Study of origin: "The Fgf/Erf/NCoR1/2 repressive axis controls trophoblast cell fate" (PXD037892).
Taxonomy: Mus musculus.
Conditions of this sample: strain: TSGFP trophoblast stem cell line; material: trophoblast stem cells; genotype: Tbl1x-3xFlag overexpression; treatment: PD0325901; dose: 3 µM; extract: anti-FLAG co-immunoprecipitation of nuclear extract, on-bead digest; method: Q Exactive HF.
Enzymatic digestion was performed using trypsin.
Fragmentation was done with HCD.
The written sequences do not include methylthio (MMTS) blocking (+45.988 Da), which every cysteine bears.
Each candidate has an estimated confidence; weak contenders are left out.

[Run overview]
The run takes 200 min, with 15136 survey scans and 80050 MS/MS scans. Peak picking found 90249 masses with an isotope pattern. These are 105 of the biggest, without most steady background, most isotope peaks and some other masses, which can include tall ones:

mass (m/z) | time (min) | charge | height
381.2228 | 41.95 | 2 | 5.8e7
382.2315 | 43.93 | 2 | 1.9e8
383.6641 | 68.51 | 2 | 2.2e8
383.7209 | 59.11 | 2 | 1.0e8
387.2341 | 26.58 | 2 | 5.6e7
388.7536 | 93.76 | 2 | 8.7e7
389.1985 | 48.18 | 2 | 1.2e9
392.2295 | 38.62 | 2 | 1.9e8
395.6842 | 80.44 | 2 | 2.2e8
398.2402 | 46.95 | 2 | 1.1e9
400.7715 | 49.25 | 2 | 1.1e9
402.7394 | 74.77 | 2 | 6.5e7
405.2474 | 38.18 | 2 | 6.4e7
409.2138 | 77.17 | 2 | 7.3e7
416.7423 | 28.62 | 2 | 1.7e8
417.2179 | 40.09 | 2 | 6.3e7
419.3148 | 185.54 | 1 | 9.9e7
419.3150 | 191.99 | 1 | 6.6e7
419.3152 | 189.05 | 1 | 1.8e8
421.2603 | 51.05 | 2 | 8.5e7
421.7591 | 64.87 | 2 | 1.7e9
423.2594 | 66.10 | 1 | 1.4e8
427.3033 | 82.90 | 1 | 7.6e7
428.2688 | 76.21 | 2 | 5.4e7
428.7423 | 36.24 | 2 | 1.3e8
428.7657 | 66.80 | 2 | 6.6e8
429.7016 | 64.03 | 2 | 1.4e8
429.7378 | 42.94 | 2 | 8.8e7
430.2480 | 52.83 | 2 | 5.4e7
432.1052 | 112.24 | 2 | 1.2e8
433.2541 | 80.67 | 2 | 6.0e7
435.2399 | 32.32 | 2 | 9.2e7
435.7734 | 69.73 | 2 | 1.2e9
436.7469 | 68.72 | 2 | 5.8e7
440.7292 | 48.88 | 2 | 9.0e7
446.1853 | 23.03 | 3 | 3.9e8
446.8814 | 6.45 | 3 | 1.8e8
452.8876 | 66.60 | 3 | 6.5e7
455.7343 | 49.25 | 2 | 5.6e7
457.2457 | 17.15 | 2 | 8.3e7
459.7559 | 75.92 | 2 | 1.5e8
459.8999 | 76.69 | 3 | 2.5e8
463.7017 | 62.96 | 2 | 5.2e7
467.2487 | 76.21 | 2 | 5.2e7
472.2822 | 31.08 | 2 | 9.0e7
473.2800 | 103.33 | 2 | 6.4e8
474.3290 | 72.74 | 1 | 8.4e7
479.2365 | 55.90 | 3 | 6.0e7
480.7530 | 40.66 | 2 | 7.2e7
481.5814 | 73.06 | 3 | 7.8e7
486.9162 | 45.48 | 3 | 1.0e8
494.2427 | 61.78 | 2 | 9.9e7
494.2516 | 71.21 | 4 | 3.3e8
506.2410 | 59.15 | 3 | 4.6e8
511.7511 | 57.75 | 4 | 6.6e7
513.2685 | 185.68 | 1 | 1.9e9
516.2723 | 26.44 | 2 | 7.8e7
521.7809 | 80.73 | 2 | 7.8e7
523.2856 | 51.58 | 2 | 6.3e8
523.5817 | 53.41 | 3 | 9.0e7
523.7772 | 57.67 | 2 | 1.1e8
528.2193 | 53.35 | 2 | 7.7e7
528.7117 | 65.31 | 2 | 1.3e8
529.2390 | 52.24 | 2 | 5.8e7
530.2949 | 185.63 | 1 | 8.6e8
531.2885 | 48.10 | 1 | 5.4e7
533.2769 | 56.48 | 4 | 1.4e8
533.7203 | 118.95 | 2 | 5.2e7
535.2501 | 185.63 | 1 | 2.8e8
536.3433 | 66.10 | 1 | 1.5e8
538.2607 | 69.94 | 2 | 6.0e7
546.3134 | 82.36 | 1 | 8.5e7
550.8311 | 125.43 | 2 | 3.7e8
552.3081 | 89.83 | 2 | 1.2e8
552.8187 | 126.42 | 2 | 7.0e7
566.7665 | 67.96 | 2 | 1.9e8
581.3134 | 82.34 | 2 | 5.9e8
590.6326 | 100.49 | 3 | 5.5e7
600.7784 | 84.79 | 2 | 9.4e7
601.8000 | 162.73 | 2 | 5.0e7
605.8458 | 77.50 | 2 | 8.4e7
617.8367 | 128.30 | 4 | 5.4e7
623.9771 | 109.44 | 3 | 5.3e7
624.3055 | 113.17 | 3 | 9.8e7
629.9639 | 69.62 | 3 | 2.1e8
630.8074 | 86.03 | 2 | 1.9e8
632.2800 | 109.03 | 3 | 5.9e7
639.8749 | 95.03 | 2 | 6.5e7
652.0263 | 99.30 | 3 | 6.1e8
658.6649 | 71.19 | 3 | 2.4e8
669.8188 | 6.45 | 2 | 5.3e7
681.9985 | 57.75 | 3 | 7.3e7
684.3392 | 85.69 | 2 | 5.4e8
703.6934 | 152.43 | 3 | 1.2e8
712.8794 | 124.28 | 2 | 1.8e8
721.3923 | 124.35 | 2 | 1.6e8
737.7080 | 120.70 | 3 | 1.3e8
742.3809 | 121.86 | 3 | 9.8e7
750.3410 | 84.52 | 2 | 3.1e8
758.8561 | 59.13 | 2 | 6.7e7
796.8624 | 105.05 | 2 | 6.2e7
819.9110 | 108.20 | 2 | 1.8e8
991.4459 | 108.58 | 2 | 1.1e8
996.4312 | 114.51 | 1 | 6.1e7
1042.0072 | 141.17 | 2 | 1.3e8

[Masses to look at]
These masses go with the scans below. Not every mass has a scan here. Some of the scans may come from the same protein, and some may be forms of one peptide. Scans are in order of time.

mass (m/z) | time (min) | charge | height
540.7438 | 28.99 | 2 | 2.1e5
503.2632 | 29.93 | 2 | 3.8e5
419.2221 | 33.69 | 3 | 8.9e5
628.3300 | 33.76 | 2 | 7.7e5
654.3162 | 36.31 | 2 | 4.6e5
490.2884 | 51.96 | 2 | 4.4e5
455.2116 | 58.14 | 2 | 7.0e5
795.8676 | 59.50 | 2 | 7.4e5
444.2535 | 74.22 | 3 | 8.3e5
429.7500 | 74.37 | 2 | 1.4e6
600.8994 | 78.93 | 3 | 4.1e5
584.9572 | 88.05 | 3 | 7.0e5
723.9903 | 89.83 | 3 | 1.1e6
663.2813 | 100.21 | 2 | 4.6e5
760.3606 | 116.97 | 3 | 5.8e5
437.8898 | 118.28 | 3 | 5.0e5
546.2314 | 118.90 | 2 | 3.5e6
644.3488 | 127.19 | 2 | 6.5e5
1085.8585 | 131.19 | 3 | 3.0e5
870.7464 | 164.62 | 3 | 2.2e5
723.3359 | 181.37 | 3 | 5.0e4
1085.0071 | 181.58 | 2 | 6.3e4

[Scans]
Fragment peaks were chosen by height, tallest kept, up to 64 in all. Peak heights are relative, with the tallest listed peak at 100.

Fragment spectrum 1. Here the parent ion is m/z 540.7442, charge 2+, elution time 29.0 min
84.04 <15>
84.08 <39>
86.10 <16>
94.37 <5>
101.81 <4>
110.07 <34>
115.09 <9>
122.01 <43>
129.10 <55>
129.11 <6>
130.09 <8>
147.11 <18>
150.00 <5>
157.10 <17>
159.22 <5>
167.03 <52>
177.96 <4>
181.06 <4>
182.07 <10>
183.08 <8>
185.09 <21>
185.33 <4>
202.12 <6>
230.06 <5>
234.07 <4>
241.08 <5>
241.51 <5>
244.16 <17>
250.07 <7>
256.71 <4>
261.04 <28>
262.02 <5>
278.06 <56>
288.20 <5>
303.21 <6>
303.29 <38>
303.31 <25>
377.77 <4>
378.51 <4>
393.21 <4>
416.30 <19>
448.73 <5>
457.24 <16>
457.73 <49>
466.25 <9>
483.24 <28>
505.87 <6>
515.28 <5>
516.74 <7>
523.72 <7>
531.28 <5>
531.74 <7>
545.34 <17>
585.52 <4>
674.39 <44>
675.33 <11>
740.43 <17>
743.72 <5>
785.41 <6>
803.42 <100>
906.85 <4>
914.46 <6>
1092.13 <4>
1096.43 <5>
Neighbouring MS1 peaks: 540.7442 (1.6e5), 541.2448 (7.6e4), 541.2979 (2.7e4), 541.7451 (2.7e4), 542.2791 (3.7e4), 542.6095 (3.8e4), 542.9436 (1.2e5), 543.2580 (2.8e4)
Marked peaks: 147.11 y1 +K, 303.21 y2 +R, 416.30 y3 +L, 545.34 y4 +E, 674.39 y5 +E, 803.42 y6 +E, 466.25 y7²⁺ +Q, 278.06 b2 +CQ, 129.10 y1-H2O, 130.09 y1-NH3, 785.41 y6-H2O, 393.21 y6-H2O²⁺, 914.46 y7-NH3, 457.24 y7-H2O²⁺, 457.73 y7-NH3²⁺, 261.04 b2-NH3, 122.01 a1, 250.07 a2, 531.74 precursor-H2O²⁺, 84.04 immonium E-H2O, 84.08 immonium K-NH3, 86.10 immonium L/I
Leading candidate: CQEEELRK, probability 99%
Protein: Chromosome-associated kinesin KIF4 (Kif4, P33174)

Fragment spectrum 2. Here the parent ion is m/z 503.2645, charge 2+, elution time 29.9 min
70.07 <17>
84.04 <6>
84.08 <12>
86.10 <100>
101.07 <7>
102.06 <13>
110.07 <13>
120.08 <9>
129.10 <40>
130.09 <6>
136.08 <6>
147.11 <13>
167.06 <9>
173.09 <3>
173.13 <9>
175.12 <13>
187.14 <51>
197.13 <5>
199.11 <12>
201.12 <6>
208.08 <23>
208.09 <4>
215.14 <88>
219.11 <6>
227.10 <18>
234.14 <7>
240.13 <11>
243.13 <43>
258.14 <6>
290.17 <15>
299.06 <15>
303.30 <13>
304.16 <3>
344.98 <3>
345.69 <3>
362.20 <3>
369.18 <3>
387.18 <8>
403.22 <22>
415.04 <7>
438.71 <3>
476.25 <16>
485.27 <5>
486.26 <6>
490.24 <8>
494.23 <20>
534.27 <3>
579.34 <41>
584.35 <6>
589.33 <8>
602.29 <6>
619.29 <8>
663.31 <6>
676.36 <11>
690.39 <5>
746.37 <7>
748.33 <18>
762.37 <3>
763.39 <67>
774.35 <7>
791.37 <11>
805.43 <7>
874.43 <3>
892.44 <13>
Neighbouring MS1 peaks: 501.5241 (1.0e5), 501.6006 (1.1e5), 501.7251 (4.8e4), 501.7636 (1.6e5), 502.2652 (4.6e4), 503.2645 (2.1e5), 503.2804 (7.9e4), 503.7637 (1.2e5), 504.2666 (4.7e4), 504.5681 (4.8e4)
Marked peaks: 147.11 y1 +K, 234.14 y2 +S, 362.20 y3 +Q, 476.25 y4 +N, 589.33 y5 +L, 676.36 y6 +S, 763.39 y7 +S, 892.44 y8 +E, 243.13 b2 +LE, 129.10 y1-H2O, 130.09 y1-NH3, 746.37 y7-NH3, 874.43 y8-H2O, 215.14 a2, 173.13 internal SL-CO, 201.12 internal SL, 84.04 immonium E-H2O, 84.08 immonium K-NH3, 86.10 immonium L/I, 101.07 immonium Q, 102.06 immonium E
Leading candidate: LESSLNQSK, probability 99%
Protein: Chromosome-associated kinesin KIF4 (Kif4, P33174)

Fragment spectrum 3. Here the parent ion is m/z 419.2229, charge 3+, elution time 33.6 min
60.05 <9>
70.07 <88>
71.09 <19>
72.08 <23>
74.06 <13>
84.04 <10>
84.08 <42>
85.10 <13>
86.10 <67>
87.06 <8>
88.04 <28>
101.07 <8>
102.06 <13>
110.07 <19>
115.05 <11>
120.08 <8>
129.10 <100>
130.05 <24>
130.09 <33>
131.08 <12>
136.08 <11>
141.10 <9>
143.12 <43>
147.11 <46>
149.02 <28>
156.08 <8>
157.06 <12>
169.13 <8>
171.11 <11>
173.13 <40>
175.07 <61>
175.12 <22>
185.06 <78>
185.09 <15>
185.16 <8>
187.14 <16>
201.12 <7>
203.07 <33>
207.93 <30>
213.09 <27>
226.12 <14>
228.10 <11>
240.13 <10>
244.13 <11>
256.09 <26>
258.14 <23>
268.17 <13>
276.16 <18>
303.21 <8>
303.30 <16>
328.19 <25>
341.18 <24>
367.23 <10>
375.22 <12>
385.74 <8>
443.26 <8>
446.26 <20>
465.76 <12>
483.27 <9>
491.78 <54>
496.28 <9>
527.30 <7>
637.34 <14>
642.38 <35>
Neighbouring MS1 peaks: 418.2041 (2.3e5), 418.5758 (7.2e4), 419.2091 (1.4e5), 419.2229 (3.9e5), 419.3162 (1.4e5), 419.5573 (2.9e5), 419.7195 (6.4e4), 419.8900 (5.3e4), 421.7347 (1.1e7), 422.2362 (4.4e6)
Marked peaks: 147.11 y1 +K, 74.06 y1²⁺, 276.16 y2 +E, 375.22 y3 +V, 446.26 y4 +A, 642.38 y6 +PV, 385.74 y7²⁺ +K, 443.26 y8²⁺ +D, 491.78 y9²⁺ +P, 328.19 y9³⁺, 527.30 y10²⁺ +A, 203.07 b2 +DS, 129.10 y1-H2O, 130.09 y1-NH3, 258.14 y2-H2O, 483.27 y9-NH3²⁺, 185.06 b2-H2O, 256.09 b3-H2O, 88.04 a1, 175.07 a2, 143.12 internal VA-CO, 171.11 internal VA, 185.09 internal PD-CO, 213.09 internal PD, 244.13 internal DK, 268.17 internal PVA, 341.18 internal PDK, 367.23 internal PVAV, 496.28 internal PVAVE, 60.05 immonium S, 70.07 immonium P, 72.08 immonium V, 84.04 immonium E-H2O, 84.08 immonium K-NH3, 102.06 immonium E
Leading candidate: DSAPDKPVAVEK, probability 99%
Protein: Histone-lysine N-methyltransferase EHMT1 (Ehmt1, Q5DW34)

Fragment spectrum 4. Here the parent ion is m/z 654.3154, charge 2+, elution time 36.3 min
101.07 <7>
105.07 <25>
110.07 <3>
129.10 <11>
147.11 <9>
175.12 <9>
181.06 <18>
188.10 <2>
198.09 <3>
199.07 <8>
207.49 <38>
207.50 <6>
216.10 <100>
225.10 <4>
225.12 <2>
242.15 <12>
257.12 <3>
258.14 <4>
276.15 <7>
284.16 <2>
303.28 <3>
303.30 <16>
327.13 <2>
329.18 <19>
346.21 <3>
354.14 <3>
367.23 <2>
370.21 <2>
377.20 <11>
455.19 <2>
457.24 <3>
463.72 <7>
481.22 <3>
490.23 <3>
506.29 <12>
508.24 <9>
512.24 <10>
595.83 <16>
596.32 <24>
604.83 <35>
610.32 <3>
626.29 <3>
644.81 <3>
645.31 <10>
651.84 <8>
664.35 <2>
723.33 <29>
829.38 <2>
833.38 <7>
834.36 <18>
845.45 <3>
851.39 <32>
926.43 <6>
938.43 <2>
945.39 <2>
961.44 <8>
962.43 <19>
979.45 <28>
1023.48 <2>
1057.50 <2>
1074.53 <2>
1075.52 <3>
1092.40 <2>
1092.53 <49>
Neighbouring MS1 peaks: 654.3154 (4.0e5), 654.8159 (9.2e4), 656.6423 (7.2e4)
Marked peaks: 147.11 y1 +K, 276.15 y2 +E, 377.20 y3 +T, 508.24 y4 +M, 723.33 y6 +SQ, 851.39 y7 +Q, 979.45 y8 +Q, 490.23 y8²⁺, 1092.53 y9 +L, 216.10 b2 +SQ, 329.18 b3 +L, 457.24 b4 +Q, 129.10 y1-H2O, 258.14 y2-H2O, 833.38 y7-H2O, 834.36 y7-NH3, 961.44 y8-H2O, 962.43 y8-NH3, 481.22 y8-H2O²⁺, 1075.52 y9-NH3, 198.09 b2-H2O, 199.07 b2-NH3, 188.10 a2, 645.31 precursor-H2O²⁺, 242.15 internal QL, 257.12 internal QQ, 370.21 internal QLQ, 101.07 immonium Q
Leading candidate: SQLQQSQMTEK, probability 99%
Protein: Chromosome-associated kinesin KIF4 (Kif4, P33174)

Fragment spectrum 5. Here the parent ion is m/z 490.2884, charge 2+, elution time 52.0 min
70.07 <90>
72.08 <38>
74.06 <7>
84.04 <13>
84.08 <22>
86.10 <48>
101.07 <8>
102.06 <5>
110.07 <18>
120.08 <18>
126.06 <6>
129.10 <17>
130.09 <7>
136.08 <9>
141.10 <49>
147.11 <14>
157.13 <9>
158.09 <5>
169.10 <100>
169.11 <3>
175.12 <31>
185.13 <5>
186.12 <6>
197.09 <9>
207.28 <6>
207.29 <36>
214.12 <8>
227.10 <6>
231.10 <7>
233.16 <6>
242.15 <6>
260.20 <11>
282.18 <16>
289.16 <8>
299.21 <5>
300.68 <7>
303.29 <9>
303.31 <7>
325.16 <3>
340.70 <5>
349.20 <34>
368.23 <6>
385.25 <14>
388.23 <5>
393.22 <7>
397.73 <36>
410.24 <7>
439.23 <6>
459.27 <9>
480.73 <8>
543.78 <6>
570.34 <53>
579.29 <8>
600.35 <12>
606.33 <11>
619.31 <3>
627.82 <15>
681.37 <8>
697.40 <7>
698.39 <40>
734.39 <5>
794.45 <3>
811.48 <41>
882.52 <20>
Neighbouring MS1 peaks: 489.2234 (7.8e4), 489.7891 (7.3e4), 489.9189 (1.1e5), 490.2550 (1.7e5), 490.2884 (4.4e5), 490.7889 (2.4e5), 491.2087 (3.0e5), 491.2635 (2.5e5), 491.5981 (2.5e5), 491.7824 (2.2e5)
Marked peaks: 175.12 y1 +R, 385.25 y3 +PL, 570.34 y5 +GQ, 698.39 y6 +Q, 811.48 y7 +L, 882.52 y8 +A, 169.10 b2 +PA, 282.18 b3 +L, 410.24 b4 +Q, 158.09 y1-NH3, 368.23 y3-NH3, 681.37 y6-NH3, 794.45 y7-NH3, 397.73 y7-NH3²⁺, 141.10 a2, 157.13 internal AL-CO, 185.13 internal AL, 242.15 internal LQ, 70.07 immonium P, 84.04 immonium Q-NH3, 86.10 immonium L/I, 101.07 immonium Q
Leading candidate: PALQGQPLR, probability 99%
Protein: Histone-lysine N-methyltransferase EHMT1 (Ehmt1, Q5DW34)

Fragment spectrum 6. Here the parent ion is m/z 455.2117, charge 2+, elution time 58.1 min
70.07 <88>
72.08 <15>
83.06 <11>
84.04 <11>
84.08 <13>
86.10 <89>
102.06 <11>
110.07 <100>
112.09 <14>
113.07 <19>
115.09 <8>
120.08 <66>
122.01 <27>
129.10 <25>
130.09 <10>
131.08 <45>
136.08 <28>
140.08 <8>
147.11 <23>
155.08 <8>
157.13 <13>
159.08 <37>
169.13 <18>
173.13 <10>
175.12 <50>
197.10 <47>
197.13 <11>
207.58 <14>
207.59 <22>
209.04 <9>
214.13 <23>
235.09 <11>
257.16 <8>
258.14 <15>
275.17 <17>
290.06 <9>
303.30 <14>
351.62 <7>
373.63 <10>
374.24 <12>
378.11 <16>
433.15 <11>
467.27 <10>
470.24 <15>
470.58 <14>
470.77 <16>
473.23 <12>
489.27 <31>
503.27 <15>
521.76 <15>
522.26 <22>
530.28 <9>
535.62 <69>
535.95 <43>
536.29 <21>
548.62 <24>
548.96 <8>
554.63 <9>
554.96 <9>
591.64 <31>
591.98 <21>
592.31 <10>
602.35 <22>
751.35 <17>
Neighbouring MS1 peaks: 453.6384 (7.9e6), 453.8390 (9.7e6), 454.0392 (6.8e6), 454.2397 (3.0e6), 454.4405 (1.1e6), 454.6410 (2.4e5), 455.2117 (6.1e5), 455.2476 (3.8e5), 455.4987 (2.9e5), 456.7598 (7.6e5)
Marked peaks: 147.11 y1 +K, 275.17 y2 +Q, 374.24 y3 +V, 489.27 y4 +D, 602.35 y5 +I, 751.35 y6 +C, 159.08 b2 +AS, 129.10 y1-H2O, 130.09 y1-NH3, 257.16 y2-H2O, 258.14 y2-NH3, 290.06 b3-H2O, 131.08 a2, 378.11 internal CID, 72.08 immonium V, 84.04 immonium Q-NH3, 84.08 immonium K-NH3, 86.10 immonium L/I
Leading candidate: ASCIDVQK, probability 99%
Protein: Chromosome-associated kinesin KIF4 (Kif4, P33174)

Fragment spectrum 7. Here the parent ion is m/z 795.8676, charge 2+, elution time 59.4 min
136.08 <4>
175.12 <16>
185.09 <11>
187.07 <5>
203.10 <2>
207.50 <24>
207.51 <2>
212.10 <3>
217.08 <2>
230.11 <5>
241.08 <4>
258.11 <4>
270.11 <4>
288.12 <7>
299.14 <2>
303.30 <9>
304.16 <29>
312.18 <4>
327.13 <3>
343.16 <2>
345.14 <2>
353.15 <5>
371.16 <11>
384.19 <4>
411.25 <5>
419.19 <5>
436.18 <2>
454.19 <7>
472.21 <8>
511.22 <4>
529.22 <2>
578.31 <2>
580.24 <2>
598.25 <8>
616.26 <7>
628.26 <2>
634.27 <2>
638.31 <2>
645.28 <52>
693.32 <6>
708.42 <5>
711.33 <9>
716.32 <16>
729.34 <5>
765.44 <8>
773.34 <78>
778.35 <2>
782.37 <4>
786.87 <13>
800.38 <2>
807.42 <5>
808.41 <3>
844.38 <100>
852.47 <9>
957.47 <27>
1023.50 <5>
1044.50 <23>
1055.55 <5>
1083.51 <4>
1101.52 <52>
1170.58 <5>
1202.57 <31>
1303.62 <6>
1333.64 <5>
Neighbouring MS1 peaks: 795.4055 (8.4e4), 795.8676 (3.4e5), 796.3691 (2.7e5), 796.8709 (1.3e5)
Marked peaks: 175.12 y1 +R, 304.16 y2 +E, 419.19 y3 +D, 645.28 y5 +PE, 716.32 y6 +A, 773.34 y7 +G, 844.38 y8 +A, 957.47 y9 +I, 1044.50 y10 +S, 1101.52 y11 +G, 1202.57 y12 +T, 1303.62 y13 +T, 187.07 b2 +AD, 288.12 b3 +T, 634.27 b7, 628.26 y5-NH3, 1083.51 y11-H2O, 270.11 b3-H2O, 371.16 b4-H2O, 472.21 b5-H2O, 529.22 b6-H2O, 616.26 b7-H2O, 729.34 b8-H2O, 800.38 b9-H2O, 786.87 precursor-H2O²⁺, 185.09 internal TT-H2O, 203.10 internal TT, 217.08 internal DT
Leading candidate: ADTTTGSIAGAPEDER, probability 99%
Protein: Histone-lysine N-methyltransferase EHMT1 (Ehmt1, Q5DW34)

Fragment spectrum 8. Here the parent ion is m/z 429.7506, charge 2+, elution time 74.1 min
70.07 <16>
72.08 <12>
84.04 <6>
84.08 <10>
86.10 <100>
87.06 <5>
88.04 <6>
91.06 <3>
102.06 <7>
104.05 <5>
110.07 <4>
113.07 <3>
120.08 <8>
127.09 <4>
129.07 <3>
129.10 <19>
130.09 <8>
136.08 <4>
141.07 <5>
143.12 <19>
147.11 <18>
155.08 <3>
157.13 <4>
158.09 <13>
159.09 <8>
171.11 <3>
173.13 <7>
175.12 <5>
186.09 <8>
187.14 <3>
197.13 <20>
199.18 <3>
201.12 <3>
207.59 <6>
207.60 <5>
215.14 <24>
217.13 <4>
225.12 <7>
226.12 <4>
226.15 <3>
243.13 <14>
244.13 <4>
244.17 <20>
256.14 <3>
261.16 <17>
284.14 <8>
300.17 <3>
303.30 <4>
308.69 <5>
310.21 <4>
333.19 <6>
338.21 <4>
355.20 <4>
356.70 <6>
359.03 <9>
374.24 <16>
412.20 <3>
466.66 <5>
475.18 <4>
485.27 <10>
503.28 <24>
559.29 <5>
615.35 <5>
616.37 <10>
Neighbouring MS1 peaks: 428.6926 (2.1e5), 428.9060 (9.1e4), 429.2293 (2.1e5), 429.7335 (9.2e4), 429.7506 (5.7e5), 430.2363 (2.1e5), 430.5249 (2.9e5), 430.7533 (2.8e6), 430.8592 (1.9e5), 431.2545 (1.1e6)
Marked peaks: 147.11 y1 +K, 261.16 y2 +N, 374.24 y3 +L, 503.28 y4 +E, 616.37 y5 +I, 308.69 y5²⁺, 243.13 b2 +EL, 129.10 y1-H2O, 130.09 y1-NH3, 244.13 y2-NH3, 485.27 y4-H2O, 300.17 y5-NH3²⁺, 225.12 b2-H2O, 338.21 b3-H2O, 102.06 a1, 215.14 a2, 84.04 immonium E-H2O, 84.08 immonium K-NH3, 86.10 immonium L/I, 87.06 immonium N
Leading candidate: ELIELNK, probability 98%
Protein: Chromosome-associated kinesin KIF4 (Kif4, P33174)

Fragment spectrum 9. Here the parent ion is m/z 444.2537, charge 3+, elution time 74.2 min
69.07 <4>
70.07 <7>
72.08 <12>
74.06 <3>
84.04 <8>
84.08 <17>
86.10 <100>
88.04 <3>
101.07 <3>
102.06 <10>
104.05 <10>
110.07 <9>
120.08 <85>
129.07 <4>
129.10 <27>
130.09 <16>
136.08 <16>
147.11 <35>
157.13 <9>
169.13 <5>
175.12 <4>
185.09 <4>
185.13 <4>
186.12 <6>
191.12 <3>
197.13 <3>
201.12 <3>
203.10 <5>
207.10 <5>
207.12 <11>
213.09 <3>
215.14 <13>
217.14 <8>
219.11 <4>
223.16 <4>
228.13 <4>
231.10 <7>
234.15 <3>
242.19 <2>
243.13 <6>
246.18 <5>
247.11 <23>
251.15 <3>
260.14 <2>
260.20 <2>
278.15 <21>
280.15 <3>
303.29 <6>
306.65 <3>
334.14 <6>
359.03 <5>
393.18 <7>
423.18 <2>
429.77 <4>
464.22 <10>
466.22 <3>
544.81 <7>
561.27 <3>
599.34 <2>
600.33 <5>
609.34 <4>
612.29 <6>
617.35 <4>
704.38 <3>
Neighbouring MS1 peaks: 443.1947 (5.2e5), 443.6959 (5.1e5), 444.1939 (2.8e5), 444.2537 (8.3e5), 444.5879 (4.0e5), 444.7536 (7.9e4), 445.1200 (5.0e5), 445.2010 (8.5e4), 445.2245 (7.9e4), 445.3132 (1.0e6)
Marked peaks: 147.11 y1 +K, 74.06 y1²⁺, 246.18 y2 +V, 617.35 y5 +EEL, 429.77 y7²⁺ +LK, 544.81 y9²⁺ +TE, 609.34 y10²⁺ +E, 243.13 b2 +IE, 129.10 y1-H2O, 130.09 y1-NH3, 599.34 y5-H2O, 600.33 y5-NH3, 215.14 a2, 72.08 immonium V, 84.04 immonium E-H2O, 84.08 immonium K-NH3, 86.10 immonium L/I, 102.06 immonium E
Leading candidate: IETELKEELVK, probability 99%
Protein: Chromosome-associated kinesin KIF4 (Kif4, P33174)

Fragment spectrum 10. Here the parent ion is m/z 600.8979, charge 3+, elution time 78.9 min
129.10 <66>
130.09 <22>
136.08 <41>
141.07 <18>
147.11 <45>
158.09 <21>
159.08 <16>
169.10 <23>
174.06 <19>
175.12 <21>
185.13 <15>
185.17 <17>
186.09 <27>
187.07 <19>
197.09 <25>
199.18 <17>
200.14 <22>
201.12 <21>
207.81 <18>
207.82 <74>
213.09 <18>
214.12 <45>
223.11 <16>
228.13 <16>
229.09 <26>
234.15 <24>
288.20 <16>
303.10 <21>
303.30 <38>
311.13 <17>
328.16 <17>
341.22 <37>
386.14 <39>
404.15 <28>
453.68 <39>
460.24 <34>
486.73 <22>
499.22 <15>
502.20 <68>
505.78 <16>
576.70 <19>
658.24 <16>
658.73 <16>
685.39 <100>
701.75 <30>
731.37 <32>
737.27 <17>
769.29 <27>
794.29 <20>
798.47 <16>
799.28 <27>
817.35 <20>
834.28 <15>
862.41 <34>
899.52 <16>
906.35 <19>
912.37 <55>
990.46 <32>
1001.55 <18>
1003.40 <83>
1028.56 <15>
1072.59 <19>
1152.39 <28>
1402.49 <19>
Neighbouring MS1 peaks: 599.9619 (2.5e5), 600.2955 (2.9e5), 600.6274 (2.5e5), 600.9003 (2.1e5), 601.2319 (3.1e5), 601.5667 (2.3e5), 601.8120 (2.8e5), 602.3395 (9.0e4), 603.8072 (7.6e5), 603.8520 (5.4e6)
Marked peaks: 147.11 y1 +K, 234.15 y2 +S, 769.29 y7, 906.35 y8 +H, 453.68 y8²⁺, 1003.40 y9 +P, 502.20 y9²⁺, 1152.39 y10 +C, 576.70 y10²⁺, 658.24 y11²⁺ +Y, 1402.49 y12 +S, 701.75 y12²⁺, 737.27 y13²⁺ +A, 794.29 y14²⁺ +N, 214.12 b2 +VN, 328.16 b3 +N, 129.10 y1-H2O, 130.09 y1-NH3, 197.09 b2-NH3, 311.13 b3-NH3, 136.08 immonium Y, 658.73 y11²⁺ isotope
Leading candidate: VNNASYCPHCGEEASK, probability 99%
Protein: Histone-lysine N-methyltransferase EHMT1 (Ehmt1, Q5DW34)

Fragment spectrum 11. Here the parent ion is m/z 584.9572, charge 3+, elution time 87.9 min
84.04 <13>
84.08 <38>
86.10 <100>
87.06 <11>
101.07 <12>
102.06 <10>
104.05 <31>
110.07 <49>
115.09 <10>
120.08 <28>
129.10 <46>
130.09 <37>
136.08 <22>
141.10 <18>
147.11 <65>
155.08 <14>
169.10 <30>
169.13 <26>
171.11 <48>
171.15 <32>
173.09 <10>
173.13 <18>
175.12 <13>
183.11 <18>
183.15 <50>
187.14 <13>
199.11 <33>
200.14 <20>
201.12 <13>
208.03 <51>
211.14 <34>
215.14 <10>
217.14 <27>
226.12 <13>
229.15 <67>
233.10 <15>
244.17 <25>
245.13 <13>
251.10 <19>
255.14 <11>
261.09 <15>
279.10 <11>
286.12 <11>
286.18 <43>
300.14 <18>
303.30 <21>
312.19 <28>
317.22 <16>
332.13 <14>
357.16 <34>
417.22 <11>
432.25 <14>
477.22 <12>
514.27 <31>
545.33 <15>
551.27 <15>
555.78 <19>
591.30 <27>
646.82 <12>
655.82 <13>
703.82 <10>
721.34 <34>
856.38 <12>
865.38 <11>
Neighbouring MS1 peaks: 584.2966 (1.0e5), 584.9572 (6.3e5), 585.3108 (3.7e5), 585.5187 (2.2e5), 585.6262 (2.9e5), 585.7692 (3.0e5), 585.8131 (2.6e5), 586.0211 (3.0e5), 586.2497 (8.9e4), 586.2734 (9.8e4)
Marked peaks: 147.11 y1 +K, 317.22 y3 +AV, 432.25 y4 +D, 545.33 y5 +L, 555.78 y10²⁺, 591.30 y11²⁺ +A, 655.82 y12²⁺ +E, 721.34 y13²⁺ +M, 551.27 y15³⁺ +PL, 199.11 b2 +TP, 312.19 b3 +L, 129.10 y1-H2O, 130.09 y1-NH3, 229.15 y2-NH3, 646.82 y12-H2O²⁺, 171.11 a2, 332.13 internal MEA, 84.04 immonium E-H2O, 84.08 immonium K-NH3, 86.10 immonium L/I, 87.06 immonium N, 102.06 immonium E, 104.05 immonium M, 110.07 immonium H
Leading candidate: TPLMEAAENNHLDAVK, probability 99%
Protein: Histone-lysine N-methyltransferase EHMT1 (Ehmt1, Q5DW34)

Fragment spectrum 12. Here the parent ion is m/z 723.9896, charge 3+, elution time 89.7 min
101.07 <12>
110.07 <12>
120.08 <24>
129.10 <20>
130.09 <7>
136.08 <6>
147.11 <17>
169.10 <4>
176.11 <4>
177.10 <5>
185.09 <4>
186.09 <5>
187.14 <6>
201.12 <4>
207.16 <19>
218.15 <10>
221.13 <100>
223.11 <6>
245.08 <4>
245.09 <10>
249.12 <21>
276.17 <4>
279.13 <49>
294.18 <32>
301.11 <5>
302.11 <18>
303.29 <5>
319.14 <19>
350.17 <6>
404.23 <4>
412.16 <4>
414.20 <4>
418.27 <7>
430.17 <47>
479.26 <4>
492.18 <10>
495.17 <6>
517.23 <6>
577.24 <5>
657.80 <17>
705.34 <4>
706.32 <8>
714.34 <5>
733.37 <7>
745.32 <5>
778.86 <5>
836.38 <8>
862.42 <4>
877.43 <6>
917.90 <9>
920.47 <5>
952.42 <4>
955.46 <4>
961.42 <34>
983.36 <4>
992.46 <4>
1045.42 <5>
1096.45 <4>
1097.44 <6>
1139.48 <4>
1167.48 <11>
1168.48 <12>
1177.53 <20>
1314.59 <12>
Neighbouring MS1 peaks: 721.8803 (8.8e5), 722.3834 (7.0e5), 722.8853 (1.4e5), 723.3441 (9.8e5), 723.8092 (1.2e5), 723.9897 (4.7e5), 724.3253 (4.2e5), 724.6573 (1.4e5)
Marked peaks: 147.11 y1 +K, 218.15 y2 +A, 418.27 y4 +SI, 733.37 y7 +AED, 877.43 y9 +SG, 992.46 y10 +D, 1177.53 y12 +GQ, 1314.59 y13 +H, 657.80 y13²⁺, 714.34 y14²⁺ +I, 778.86 y15²⁺ +E, 836.38 y16²⁺ +D, 917.90 y17²⁺ +Y, 961.42 y18²⁺ +S, 249.12 b2 +TF, 129.10 y1-H2O, 130.09 y1-NH3, 201.12 y2-NH3, 705.34 y14-H2O²⁺, 952.42 y18-H2O²⁺, 221.13 a2, 186.09 internal GQ, 245.08 internal DE, 301.11 internal GQD, 495.17 internal SYDE, 101.07 immonium Q, 110.07 immonium H, 120.08 immonium F, 136.08 immonium Y
Leading candidate: TFSYDEIHGQDSGAEDSIAK, probability 99%
Protein: Chromosome-associated kinesin KIF4 (Kif4, P33174)

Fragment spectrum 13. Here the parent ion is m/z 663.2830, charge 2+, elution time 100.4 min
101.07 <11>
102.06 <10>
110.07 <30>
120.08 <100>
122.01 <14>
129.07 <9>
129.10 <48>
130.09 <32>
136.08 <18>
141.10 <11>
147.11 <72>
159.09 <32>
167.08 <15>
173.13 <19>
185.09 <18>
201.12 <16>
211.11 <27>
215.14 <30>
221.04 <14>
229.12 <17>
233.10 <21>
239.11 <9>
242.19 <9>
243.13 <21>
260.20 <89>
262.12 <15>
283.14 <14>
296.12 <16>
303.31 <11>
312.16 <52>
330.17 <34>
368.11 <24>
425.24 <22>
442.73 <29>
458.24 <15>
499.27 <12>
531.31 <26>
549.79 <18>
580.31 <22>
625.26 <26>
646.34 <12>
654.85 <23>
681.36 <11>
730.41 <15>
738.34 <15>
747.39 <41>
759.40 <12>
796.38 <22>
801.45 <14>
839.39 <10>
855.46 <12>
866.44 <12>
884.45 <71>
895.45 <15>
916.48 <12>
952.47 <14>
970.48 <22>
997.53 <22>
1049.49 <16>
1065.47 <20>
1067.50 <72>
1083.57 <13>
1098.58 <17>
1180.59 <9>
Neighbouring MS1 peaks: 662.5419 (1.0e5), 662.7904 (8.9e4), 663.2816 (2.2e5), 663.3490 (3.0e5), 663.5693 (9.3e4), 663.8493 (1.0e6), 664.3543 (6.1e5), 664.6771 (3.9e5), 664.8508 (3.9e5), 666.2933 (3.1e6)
Marked peaks: 147.11 y1 +K, 260.20 y2 +L, 730.41 y6, 801.45 y7 +A, 916.48 y8 +D, 1065.47 y9 +C, 129.10 y1-H2O, 130.09 y1-NH3, 242.19 y2-H2O, 102.06 a1, 233.10 a2, 101.07 immonium Q
Leading candidate: EMCDADQVQLK, probability 99%
Protein: Chromosome-associated kinesin KIF4 (Kif4, P33174)

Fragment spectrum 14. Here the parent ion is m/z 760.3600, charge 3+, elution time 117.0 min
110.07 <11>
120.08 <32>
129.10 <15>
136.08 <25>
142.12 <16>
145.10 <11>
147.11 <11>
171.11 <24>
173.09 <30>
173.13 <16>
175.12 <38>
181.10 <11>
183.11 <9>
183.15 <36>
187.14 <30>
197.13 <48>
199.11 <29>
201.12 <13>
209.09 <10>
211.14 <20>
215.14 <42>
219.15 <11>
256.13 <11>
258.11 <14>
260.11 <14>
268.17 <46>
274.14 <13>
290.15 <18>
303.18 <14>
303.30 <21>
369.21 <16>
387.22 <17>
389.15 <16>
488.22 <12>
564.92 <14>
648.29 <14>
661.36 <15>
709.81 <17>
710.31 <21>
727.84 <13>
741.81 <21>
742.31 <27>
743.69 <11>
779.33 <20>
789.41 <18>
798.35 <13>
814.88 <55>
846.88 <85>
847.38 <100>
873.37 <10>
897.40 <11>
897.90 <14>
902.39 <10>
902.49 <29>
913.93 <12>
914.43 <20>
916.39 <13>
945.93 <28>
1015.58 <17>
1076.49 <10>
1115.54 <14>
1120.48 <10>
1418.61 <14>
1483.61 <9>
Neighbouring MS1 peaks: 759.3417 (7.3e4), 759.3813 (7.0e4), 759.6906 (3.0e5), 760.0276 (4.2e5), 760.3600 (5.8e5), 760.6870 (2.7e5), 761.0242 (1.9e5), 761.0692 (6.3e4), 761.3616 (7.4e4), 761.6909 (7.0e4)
Marked peaks: 147.11 y1 +K, 789.41 y7, 902.49 y8 +L, 1015.58 y9 +L, 260.11 b2 +MQ, 389.15 b3 +E, 488.22 b4 +V, 129.10 y1-H2O, 201.12 y4-NH3²⁺
Leading candidate: MQEVCEQNQQLLQENSAIK, probability 90%
Protein: Chromosome-associated kinesin KIF4 (Kif4, P33174)

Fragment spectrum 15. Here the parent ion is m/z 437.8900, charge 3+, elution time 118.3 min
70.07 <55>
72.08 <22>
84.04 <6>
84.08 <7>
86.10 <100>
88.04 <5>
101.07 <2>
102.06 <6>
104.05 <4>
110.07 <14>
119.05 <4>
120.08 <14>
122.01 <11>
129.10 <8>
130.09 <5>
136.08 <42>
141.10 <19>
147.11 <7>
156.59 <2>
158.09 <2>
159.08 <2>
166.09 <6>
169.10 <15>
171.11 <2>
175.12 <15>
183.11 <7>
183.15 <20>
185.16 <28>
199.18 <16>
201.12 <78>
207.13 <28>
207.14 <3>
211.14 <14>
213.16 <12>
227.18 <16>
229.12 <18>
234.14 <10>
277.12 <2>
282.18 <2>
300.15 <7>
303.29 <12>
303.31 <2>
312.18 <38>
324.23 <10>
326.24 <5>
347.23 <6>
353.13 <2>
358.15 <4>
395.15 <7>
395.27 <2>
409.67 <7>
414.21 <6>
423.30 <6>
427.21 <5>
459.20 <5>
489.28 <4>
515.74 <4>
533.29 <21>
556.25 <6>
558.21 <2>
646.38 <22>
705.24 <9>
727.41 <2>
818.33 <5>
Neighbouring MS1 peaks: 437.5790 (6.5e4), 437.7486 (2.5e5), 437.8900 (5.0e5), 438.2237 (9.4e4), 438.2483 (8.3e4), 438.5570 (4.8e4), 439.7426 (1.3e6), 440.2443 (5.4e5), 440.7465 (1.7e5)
Marked peaks: 175.12 y1 +R, 312.18 y2 +H, 156.59 y2²⁺, 427.21 y3 +D, 556.25 y4 +E, 705.24 y5 +C, 353.13 y5²⁺, 818.33 y6 +L, 409.67 y6²⁺, 459.20 y7²⁺ +V, 515.74 y8²⁺ +L, 414.21 y10³⁺ +PL, 169.10 b2 +AP, 282.18 b3 +L, 395.27 b4 +L, 158.09 y1-NH3, 141.10 a2, 324.23 internal PLL, 326.24 internal LLV, 423.30 internal PLLV, 70.07 immonium P, 72.08 immonium V, 84.04 immonium E-H2O, 86.10 immonium L/I, 88.04 immonium D, 102.06 immonium E, 110.07 immonium H
Leading candidate: APLLVLCEDHR, probability 99%
Protein: Histone-lysine N-methyltransferase EHMT1 (Ehmt1, Q5DW34)

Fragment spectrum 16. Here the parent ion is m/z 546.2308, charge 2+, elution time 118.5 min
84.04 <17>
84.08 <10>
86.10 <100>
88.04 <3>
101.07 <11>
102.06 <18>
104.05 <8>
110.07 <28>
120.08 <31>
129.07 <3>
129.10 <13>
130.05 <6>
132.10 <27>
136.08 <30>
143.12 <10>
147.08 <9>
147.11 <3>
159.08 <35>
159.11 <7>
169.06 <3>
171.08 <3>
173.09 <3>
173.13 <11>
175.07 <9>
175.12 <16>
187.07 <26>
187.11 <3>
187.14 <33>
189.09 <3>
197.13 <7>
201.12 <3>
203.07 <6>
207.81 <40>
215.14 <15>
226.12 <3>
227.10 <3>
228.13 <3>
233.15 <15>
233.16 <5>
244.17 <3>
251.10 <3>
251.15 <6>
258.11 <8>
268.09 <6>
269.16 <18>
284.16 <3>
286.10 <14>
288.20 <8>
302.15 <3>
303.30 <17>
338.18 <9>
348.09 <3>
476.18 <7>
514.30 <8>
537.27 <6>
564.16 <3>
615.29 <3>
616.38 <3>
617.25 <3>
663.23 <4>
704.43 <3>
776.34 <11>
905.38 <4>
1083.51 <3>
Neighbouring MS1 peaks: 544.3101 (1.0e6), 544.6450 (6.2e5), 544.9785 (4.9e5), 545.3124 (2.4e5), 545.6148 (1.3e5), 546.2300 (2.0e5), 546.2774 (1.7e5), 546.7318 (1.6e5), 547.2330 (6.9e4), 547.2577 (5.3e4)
Marked peaks: 132.10 y1 +L, 269.16 y2 +H, 776.34 y7, 905.38 y8 +E, 187.07 b2 +DA, 251.15 y2-H2O, 169.06 b2-H2O, 88.04 a1, 159.08 a2, 258.11 internal AEG, 84.04 immonium E-H2O, 86.10 immonium L/I, 102.06 immonium E, 110.07 immonium H
Leading candidate: DAEGSTCLHL, probability 50%
Protein: Histone-lysine N-methyltransferase EHMT1 (Ehmt1, Q5DW34), if the peptide is right

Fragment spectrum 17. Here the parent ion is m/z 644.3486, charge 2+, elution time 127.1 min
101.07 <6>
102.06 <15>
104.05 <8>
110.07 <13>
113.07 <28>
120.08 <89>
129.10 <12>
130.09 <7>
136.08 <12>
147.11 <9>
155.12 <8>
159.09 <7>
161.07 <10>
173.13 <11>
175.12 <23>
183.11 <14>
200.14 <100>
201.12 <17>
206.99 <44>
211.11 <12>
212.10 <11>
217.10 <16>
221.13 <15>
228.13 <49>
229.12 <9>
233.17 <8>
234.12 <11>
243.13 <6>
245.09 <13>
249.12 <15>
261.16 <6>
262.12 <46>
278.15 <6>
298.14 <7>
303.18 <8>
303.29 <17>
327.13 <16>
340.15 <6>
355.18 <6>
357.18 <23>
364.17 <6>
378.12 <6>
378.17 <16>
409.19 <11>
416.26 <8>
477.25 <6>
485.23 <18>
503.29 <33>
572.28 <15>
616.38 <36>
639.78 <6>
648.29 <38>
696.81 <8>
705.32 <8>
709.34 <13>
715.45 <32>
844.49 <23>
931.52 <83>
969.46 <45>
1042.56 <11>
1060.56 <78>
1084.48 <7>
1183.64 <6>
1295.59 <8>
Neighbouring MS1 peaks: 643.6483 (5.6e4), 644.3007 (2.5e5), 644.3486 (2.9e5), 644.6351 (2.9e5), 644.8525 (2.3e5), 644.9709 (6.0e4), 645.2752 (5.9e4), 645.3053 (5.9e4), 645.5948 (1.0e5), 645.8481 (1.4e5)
Marked peaks: 175.12 y1 +R, 303.18 y2 +Q, 416.26 y3 +L, 503.29 y4 +S, 616.38 y5 +L, 715.45 y6 +V, 844.49 y7 +E, 931.52 y8 +S, 1060.56 y9 +E, 228.13 b2 +NL, 357.18 b3 +E, 1042.56 y9-H2O, 211.11 b2-NH3, 340.15 b3-NH3, 200.14 a2, 173.13 internal LS-CO, 183.11 internal LS-H2O, 201.12 internal LS, 229.12 internal EV, 243.13 internal LE, 101.07 immonium Q, 102.06 immonium E
Leading candidate: NLESEVLSLQR, probability 99%
Protein: Chromosome-associated kinesin KIF4 (Kif4, P33174)

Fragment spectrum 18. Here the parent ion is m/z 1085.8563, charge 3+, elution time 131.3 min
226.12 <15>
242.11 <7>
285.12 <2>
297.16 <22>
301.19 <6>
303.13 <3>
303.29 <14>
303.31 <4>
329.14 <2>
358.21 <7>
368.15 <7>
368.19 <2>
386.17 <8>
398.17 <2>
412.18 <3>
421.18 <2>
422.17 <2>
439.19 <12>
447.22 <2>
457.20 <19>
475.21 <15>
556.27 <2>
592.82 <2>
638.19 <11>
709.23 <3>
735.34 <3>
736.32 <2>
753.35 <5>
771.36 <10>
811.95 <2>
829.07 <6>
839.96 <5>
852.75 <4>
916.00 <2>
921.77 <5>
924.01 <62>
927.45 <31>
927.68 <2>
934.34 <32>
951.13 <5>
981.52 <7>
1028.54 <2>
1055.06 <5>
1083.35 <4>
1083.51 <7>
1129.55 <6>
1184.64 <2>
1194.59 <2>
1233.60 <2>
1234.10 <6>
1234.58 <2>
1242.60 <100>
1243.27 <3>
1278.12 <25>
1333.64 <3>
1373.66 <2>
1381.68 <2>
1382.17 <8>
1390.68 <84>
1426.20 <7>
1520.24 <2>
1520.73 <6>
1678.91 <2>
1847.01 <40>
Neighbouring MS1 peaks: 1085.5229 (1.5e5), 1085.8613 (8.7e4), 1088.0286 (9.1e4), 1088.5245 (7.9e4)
Marked peaks: 301.19 y3 +PGK, 358.21 y4 +G, 1028.54 y11, 1184.64 y12 +R, 592.82 y12²⁺, 1678.91 y18, 839.96 y18²⁺, 1847.01 y20 +PA, 924.01 y20²⁺, 981.52 y21²⁺ +D, 1055.06 y22²⁺ +F, 1129.55 y23²⁺ +C, 1242.60 y25²⁺ +PE, 1278.12 y26²⁺ +A, 1390.68 y28²⁺ +PQ, 1426.20 y29²⁺ +A, 1520.24 y31²⁺ +ST, 303.13 b3 +SQS, 475.21 b5 +TA, 771.36 b8 +PQA, 556.27 y6-NH3, 1233.60 y25-H2O²⁺, 1234.10 y25-NH3²⁺, 1333.64 y27-NH3²⁺, 1381.68 y28-H2O²⁺, 1382.17 y28-NH3²⁺, 285.12 b3-H2O, 386.17 b4-H2O, 457.20 b5-H2O, 753.35 b8-H2O, 447.22 a5, 226.12 internal PQ, 297.16 internal APQ, 368.19 internal APQA, 638.19 internal PECFD, 1520.73 y31²⁺ isotope
Leading candidate: SQSTAPQAPECFDPAGPAGLVRPTSGLSQGPGK at M+1, probability 90%
Protein: Histone-lysine N-methyltransferase EHMT1 (Ehmt1, Q5DW34)

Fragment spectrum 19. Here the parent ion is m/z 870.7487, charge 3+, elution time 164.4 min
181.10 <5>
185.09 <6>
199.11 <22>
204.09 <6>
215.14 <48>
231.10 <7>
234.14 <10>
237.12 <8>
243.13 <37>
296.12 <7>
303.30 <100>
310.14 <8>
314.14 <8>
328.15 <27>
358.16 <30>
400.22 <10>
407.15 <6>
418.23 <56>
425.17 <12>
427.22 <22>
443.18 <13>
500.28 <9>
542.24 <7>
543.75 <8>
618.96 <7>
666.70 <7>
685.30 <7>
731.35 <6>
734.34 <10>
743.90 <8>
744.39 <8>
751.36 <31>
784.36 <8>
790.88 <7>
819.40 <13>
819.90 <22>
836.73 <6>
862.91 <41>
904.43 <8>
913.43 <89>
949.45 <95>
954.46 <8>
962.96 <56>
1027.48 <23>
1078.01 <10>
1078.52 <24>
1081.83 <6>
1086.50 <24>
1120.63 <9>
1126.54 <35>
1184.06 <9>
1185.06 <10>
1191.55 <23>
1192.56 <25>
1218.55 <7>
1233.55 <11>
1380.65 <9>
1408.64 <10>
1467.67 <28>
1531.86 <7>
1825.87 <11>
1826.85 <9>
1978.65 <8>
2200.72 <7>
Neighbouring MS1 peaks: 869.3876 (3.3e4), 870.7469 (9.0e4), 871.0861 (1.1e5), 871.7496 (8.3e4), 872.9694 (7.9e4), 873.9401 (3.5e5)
Marked peaks: 234.14 y2 +SK, 418.23 y4 +PS, 949.45 y9, 1086.50 y10 +H, 543.75 y10²⁺, 1380.65 y12 +FF, 1467.67 y13 +S, 734.34 y13²⁺, 790.88 y14²⁺ +L, 819.40 y15²⁺ +G, 862.91 y16²⁺ +S, 1825.87 y17 +T, 913.43 y17²⁺, 962.96 y18²⁺ +V, 1027.48 y19²⁺ +E, 1078.01 y20²⁺ +T, 1126.54 y21²⁺ +P, 751.36 y21³⁺, 1184.06 y22²⁺ +D, 243.13 b2 +LE, 358.16 b3 +D, 685.30 b6 +PTE, 784.36 b7 +V, 400.22 y4-H2O, 904.43 y17-H2O²⁺, 954.46 y18-NH3²⁺, 215.14 a2, 181.10 internal PT-H2O, 185.09 internal PS, 199.11 internal PT, 231.10 internal TE, 296.12 internal DPT-H2O, 310.14 internal PTE-H2O, 314.14 internal DPT, 328.15 internal PTE, 427.22 internal PTEV, 443.18 internal EDPT, 819.90 y15²⁺ isotope, 1078.52 y20²⁺ isotope
Leading candidate: LEDPTEVTSGLSFFHPICATPSSK at M+1, probability 99%
Protein: Chromosome-associated kinesin KIF4 (Kif4, P33174)

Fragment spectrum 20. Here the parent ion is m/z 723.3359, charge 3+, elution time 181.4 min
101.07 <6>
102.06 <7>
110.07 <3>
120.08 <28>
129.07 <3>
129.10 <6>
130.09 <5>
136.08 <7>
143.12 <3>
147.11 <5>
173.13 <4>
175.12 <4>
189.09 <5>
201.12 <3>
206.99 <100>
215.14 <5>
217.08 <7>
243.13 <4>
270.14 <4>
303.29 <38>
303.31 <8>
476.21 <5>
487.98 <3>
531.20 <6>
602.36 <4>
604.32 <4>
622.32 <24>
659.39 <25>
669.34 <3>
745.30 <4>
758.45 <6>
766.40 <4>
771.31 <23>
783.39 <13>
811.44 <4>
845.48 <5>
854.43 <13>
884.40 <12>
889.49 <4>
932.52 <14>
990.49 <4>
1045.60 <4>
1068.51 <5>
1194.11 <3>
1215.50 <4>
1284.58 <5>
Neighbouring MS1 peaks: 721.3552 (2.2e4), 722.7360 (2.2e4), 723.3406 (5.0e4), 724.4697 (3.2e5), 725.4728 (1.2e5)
Marked peaks: 147.11 y1 +K, 622.32 y5, 771.31 y6 +C, 884.40 y7 +L, 1215.50 y10 +DSE, 669.34 b6, 783.39 b7 +N, 854.43 b8 +A, 1068.51 b10 +VD, 1284.58 b12 +SE, 129.10 y1-H2O, 130.09 y1-NH3, 604.32 y5-H2O, 476.21 internal PTNY, 531.20 internal PCVNA, 102.06 immonium E, 136.08 immonium Y
Leading candidate: IPIPCVNAVDSELCPTNYK, probability 99%
Protein: Histone-lysine N-methyltransferase EHMT1 (Ehmt1, Q5DW34)
Another precursor seems to contribute: FLTAVQGGSFILSSVGSQLVR (3+), giving 175.12 y1, 602.36 y5, 659.39 y6, 758.45 y7, 845.48 y8, 932.52 y9, 1045.60 y10

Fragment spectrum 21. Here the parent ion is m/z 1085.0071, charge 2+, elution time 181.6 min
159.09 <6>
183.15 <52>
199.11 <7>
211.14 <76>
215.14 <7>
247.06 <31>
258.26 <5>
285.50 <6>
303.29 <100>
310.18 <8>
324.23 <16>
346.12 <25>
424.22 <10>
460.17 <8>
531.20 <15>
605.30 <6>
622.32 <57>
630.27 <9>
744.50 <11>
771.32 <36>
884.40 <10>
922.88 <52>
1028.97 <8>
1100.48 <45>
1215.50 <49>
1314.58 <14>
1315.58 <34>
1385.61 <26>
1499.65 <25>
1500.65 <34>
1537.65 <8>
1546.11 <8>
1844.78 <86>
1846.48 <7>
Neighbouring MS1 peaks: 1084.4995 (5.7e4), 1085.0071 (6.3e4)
Marked peaks: 310.18 y2 +YK, 424.22 y3 +N, 622.32 y5 +PT, 771.32 y6 +C, 884.40 y7 +L, 1100.48 y9 +SE, 1215.50 y10 +D, 1314.58 y11 +V, 1385.61 y12 +A, 1499.65 y13 +N, 1844.78 y16 +PCV, 922.88 y16²⁺, 211.14 b2 +IP, 324.23 b3 +I, 605.30 y5-NH3, 183.15 a2, 199.11 internal PT, 247.06 internal PC, 346.12 internal PCV, 460.17 internal PCVN, 531.20 internal PCVNA, 630.27 internal PCVNAV, 1315.58 y11 isotope, 1500.65 y13 isotope
Leading candidate: IPIPCVNAVDSELCPTNYK at M+1, probability 90%
Protein: Histone-lysine N-methyltransferase EHMT1 (Ehmt1, Q5DW34)

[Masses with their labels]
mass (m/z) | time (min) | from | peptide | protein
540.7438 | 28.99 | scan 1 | CQEEELRK | Kif4
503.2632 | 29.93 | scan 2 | LESSLNQSK | Kif4
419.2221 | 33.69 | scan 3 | DSAPDKPVAVEK | Ehmt1
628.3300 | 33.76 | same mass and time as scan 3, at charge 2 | DSAPDKPVAVEK | Ehmt1
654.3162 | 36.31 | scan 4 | SQLQQSQMTEK | Kif4
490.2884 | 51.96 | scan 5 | PALQGQPLR | Ehmt1
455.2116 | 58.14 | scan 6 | ASCIDVQK | Kif4
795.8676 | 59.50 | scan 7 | ADTTTGSIAGAPEDER | Ehmt1
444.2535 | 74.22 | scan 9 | IETELKEELVK | Kif4
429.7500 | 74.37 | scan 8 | ELIELNK | Kif4
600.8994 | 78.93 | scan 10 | VNNASYCPHCGEEASK | Ehmt1
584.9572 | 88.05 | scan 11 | TPLMEAAENNHLDAVK | Ehmt1
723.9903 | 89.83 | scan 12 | TFSYDEIHGQDSGAEDSIAK | Kif4
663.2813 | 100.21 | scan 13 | EMCDADQVQLK | Kif4
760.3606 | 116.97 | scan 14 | MQEVCEQNQQLLQENSAIK | Kif4
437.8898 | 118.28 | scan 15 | APLLVLCEDHR | Ehmt1
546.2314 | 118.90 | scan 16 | DAEGSTCLHL (only a guess) | Ehmt1, if the peptide is right
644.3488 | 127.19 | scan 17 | NLESEVLSLQR | Kif4
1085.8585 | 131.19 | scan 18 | SQSTAPQAPECFDPAGPAGLVRPTSGLSQGPGK at M+1 | Ehmt1
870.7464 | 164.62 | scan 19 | LEDPTEVTSGLSFFHPICATPSSK at M+1 | Kif4
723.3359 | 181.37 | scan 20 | IPIPCVNAVDSELCPTNYK | Ehmt1
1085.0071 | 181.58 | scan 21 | IPIPCVNAVDSELCPTNYK at M+1 | Ehmt1

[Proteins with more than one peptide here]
- Scans 1, 2, 4, 6, 8, 9, 12, 13, 14, 17 and 19: 11 peptides of Chromosome-associated kinesin KIF4 (Kif4, P33174). These scans cover residues 526-532, 564-574, 800-819, 885-901, 913-923, 937-947, 966-992, 1142-1165 and 1169-1179 of its 1231 residues.
- Scans 3, 5, 7, 10, 11, 15, 18, 20 and 21: 8 peptides of Histone-lysine N-methyltransferase EHMT1 (Ehmt1, Q5DW34). These scans cover residues 131-139, 569-579, 621-636, 667-715, 806-821, 995-1006 and 1019-1037 of its 1296 residues. Scan 16 may belong here too.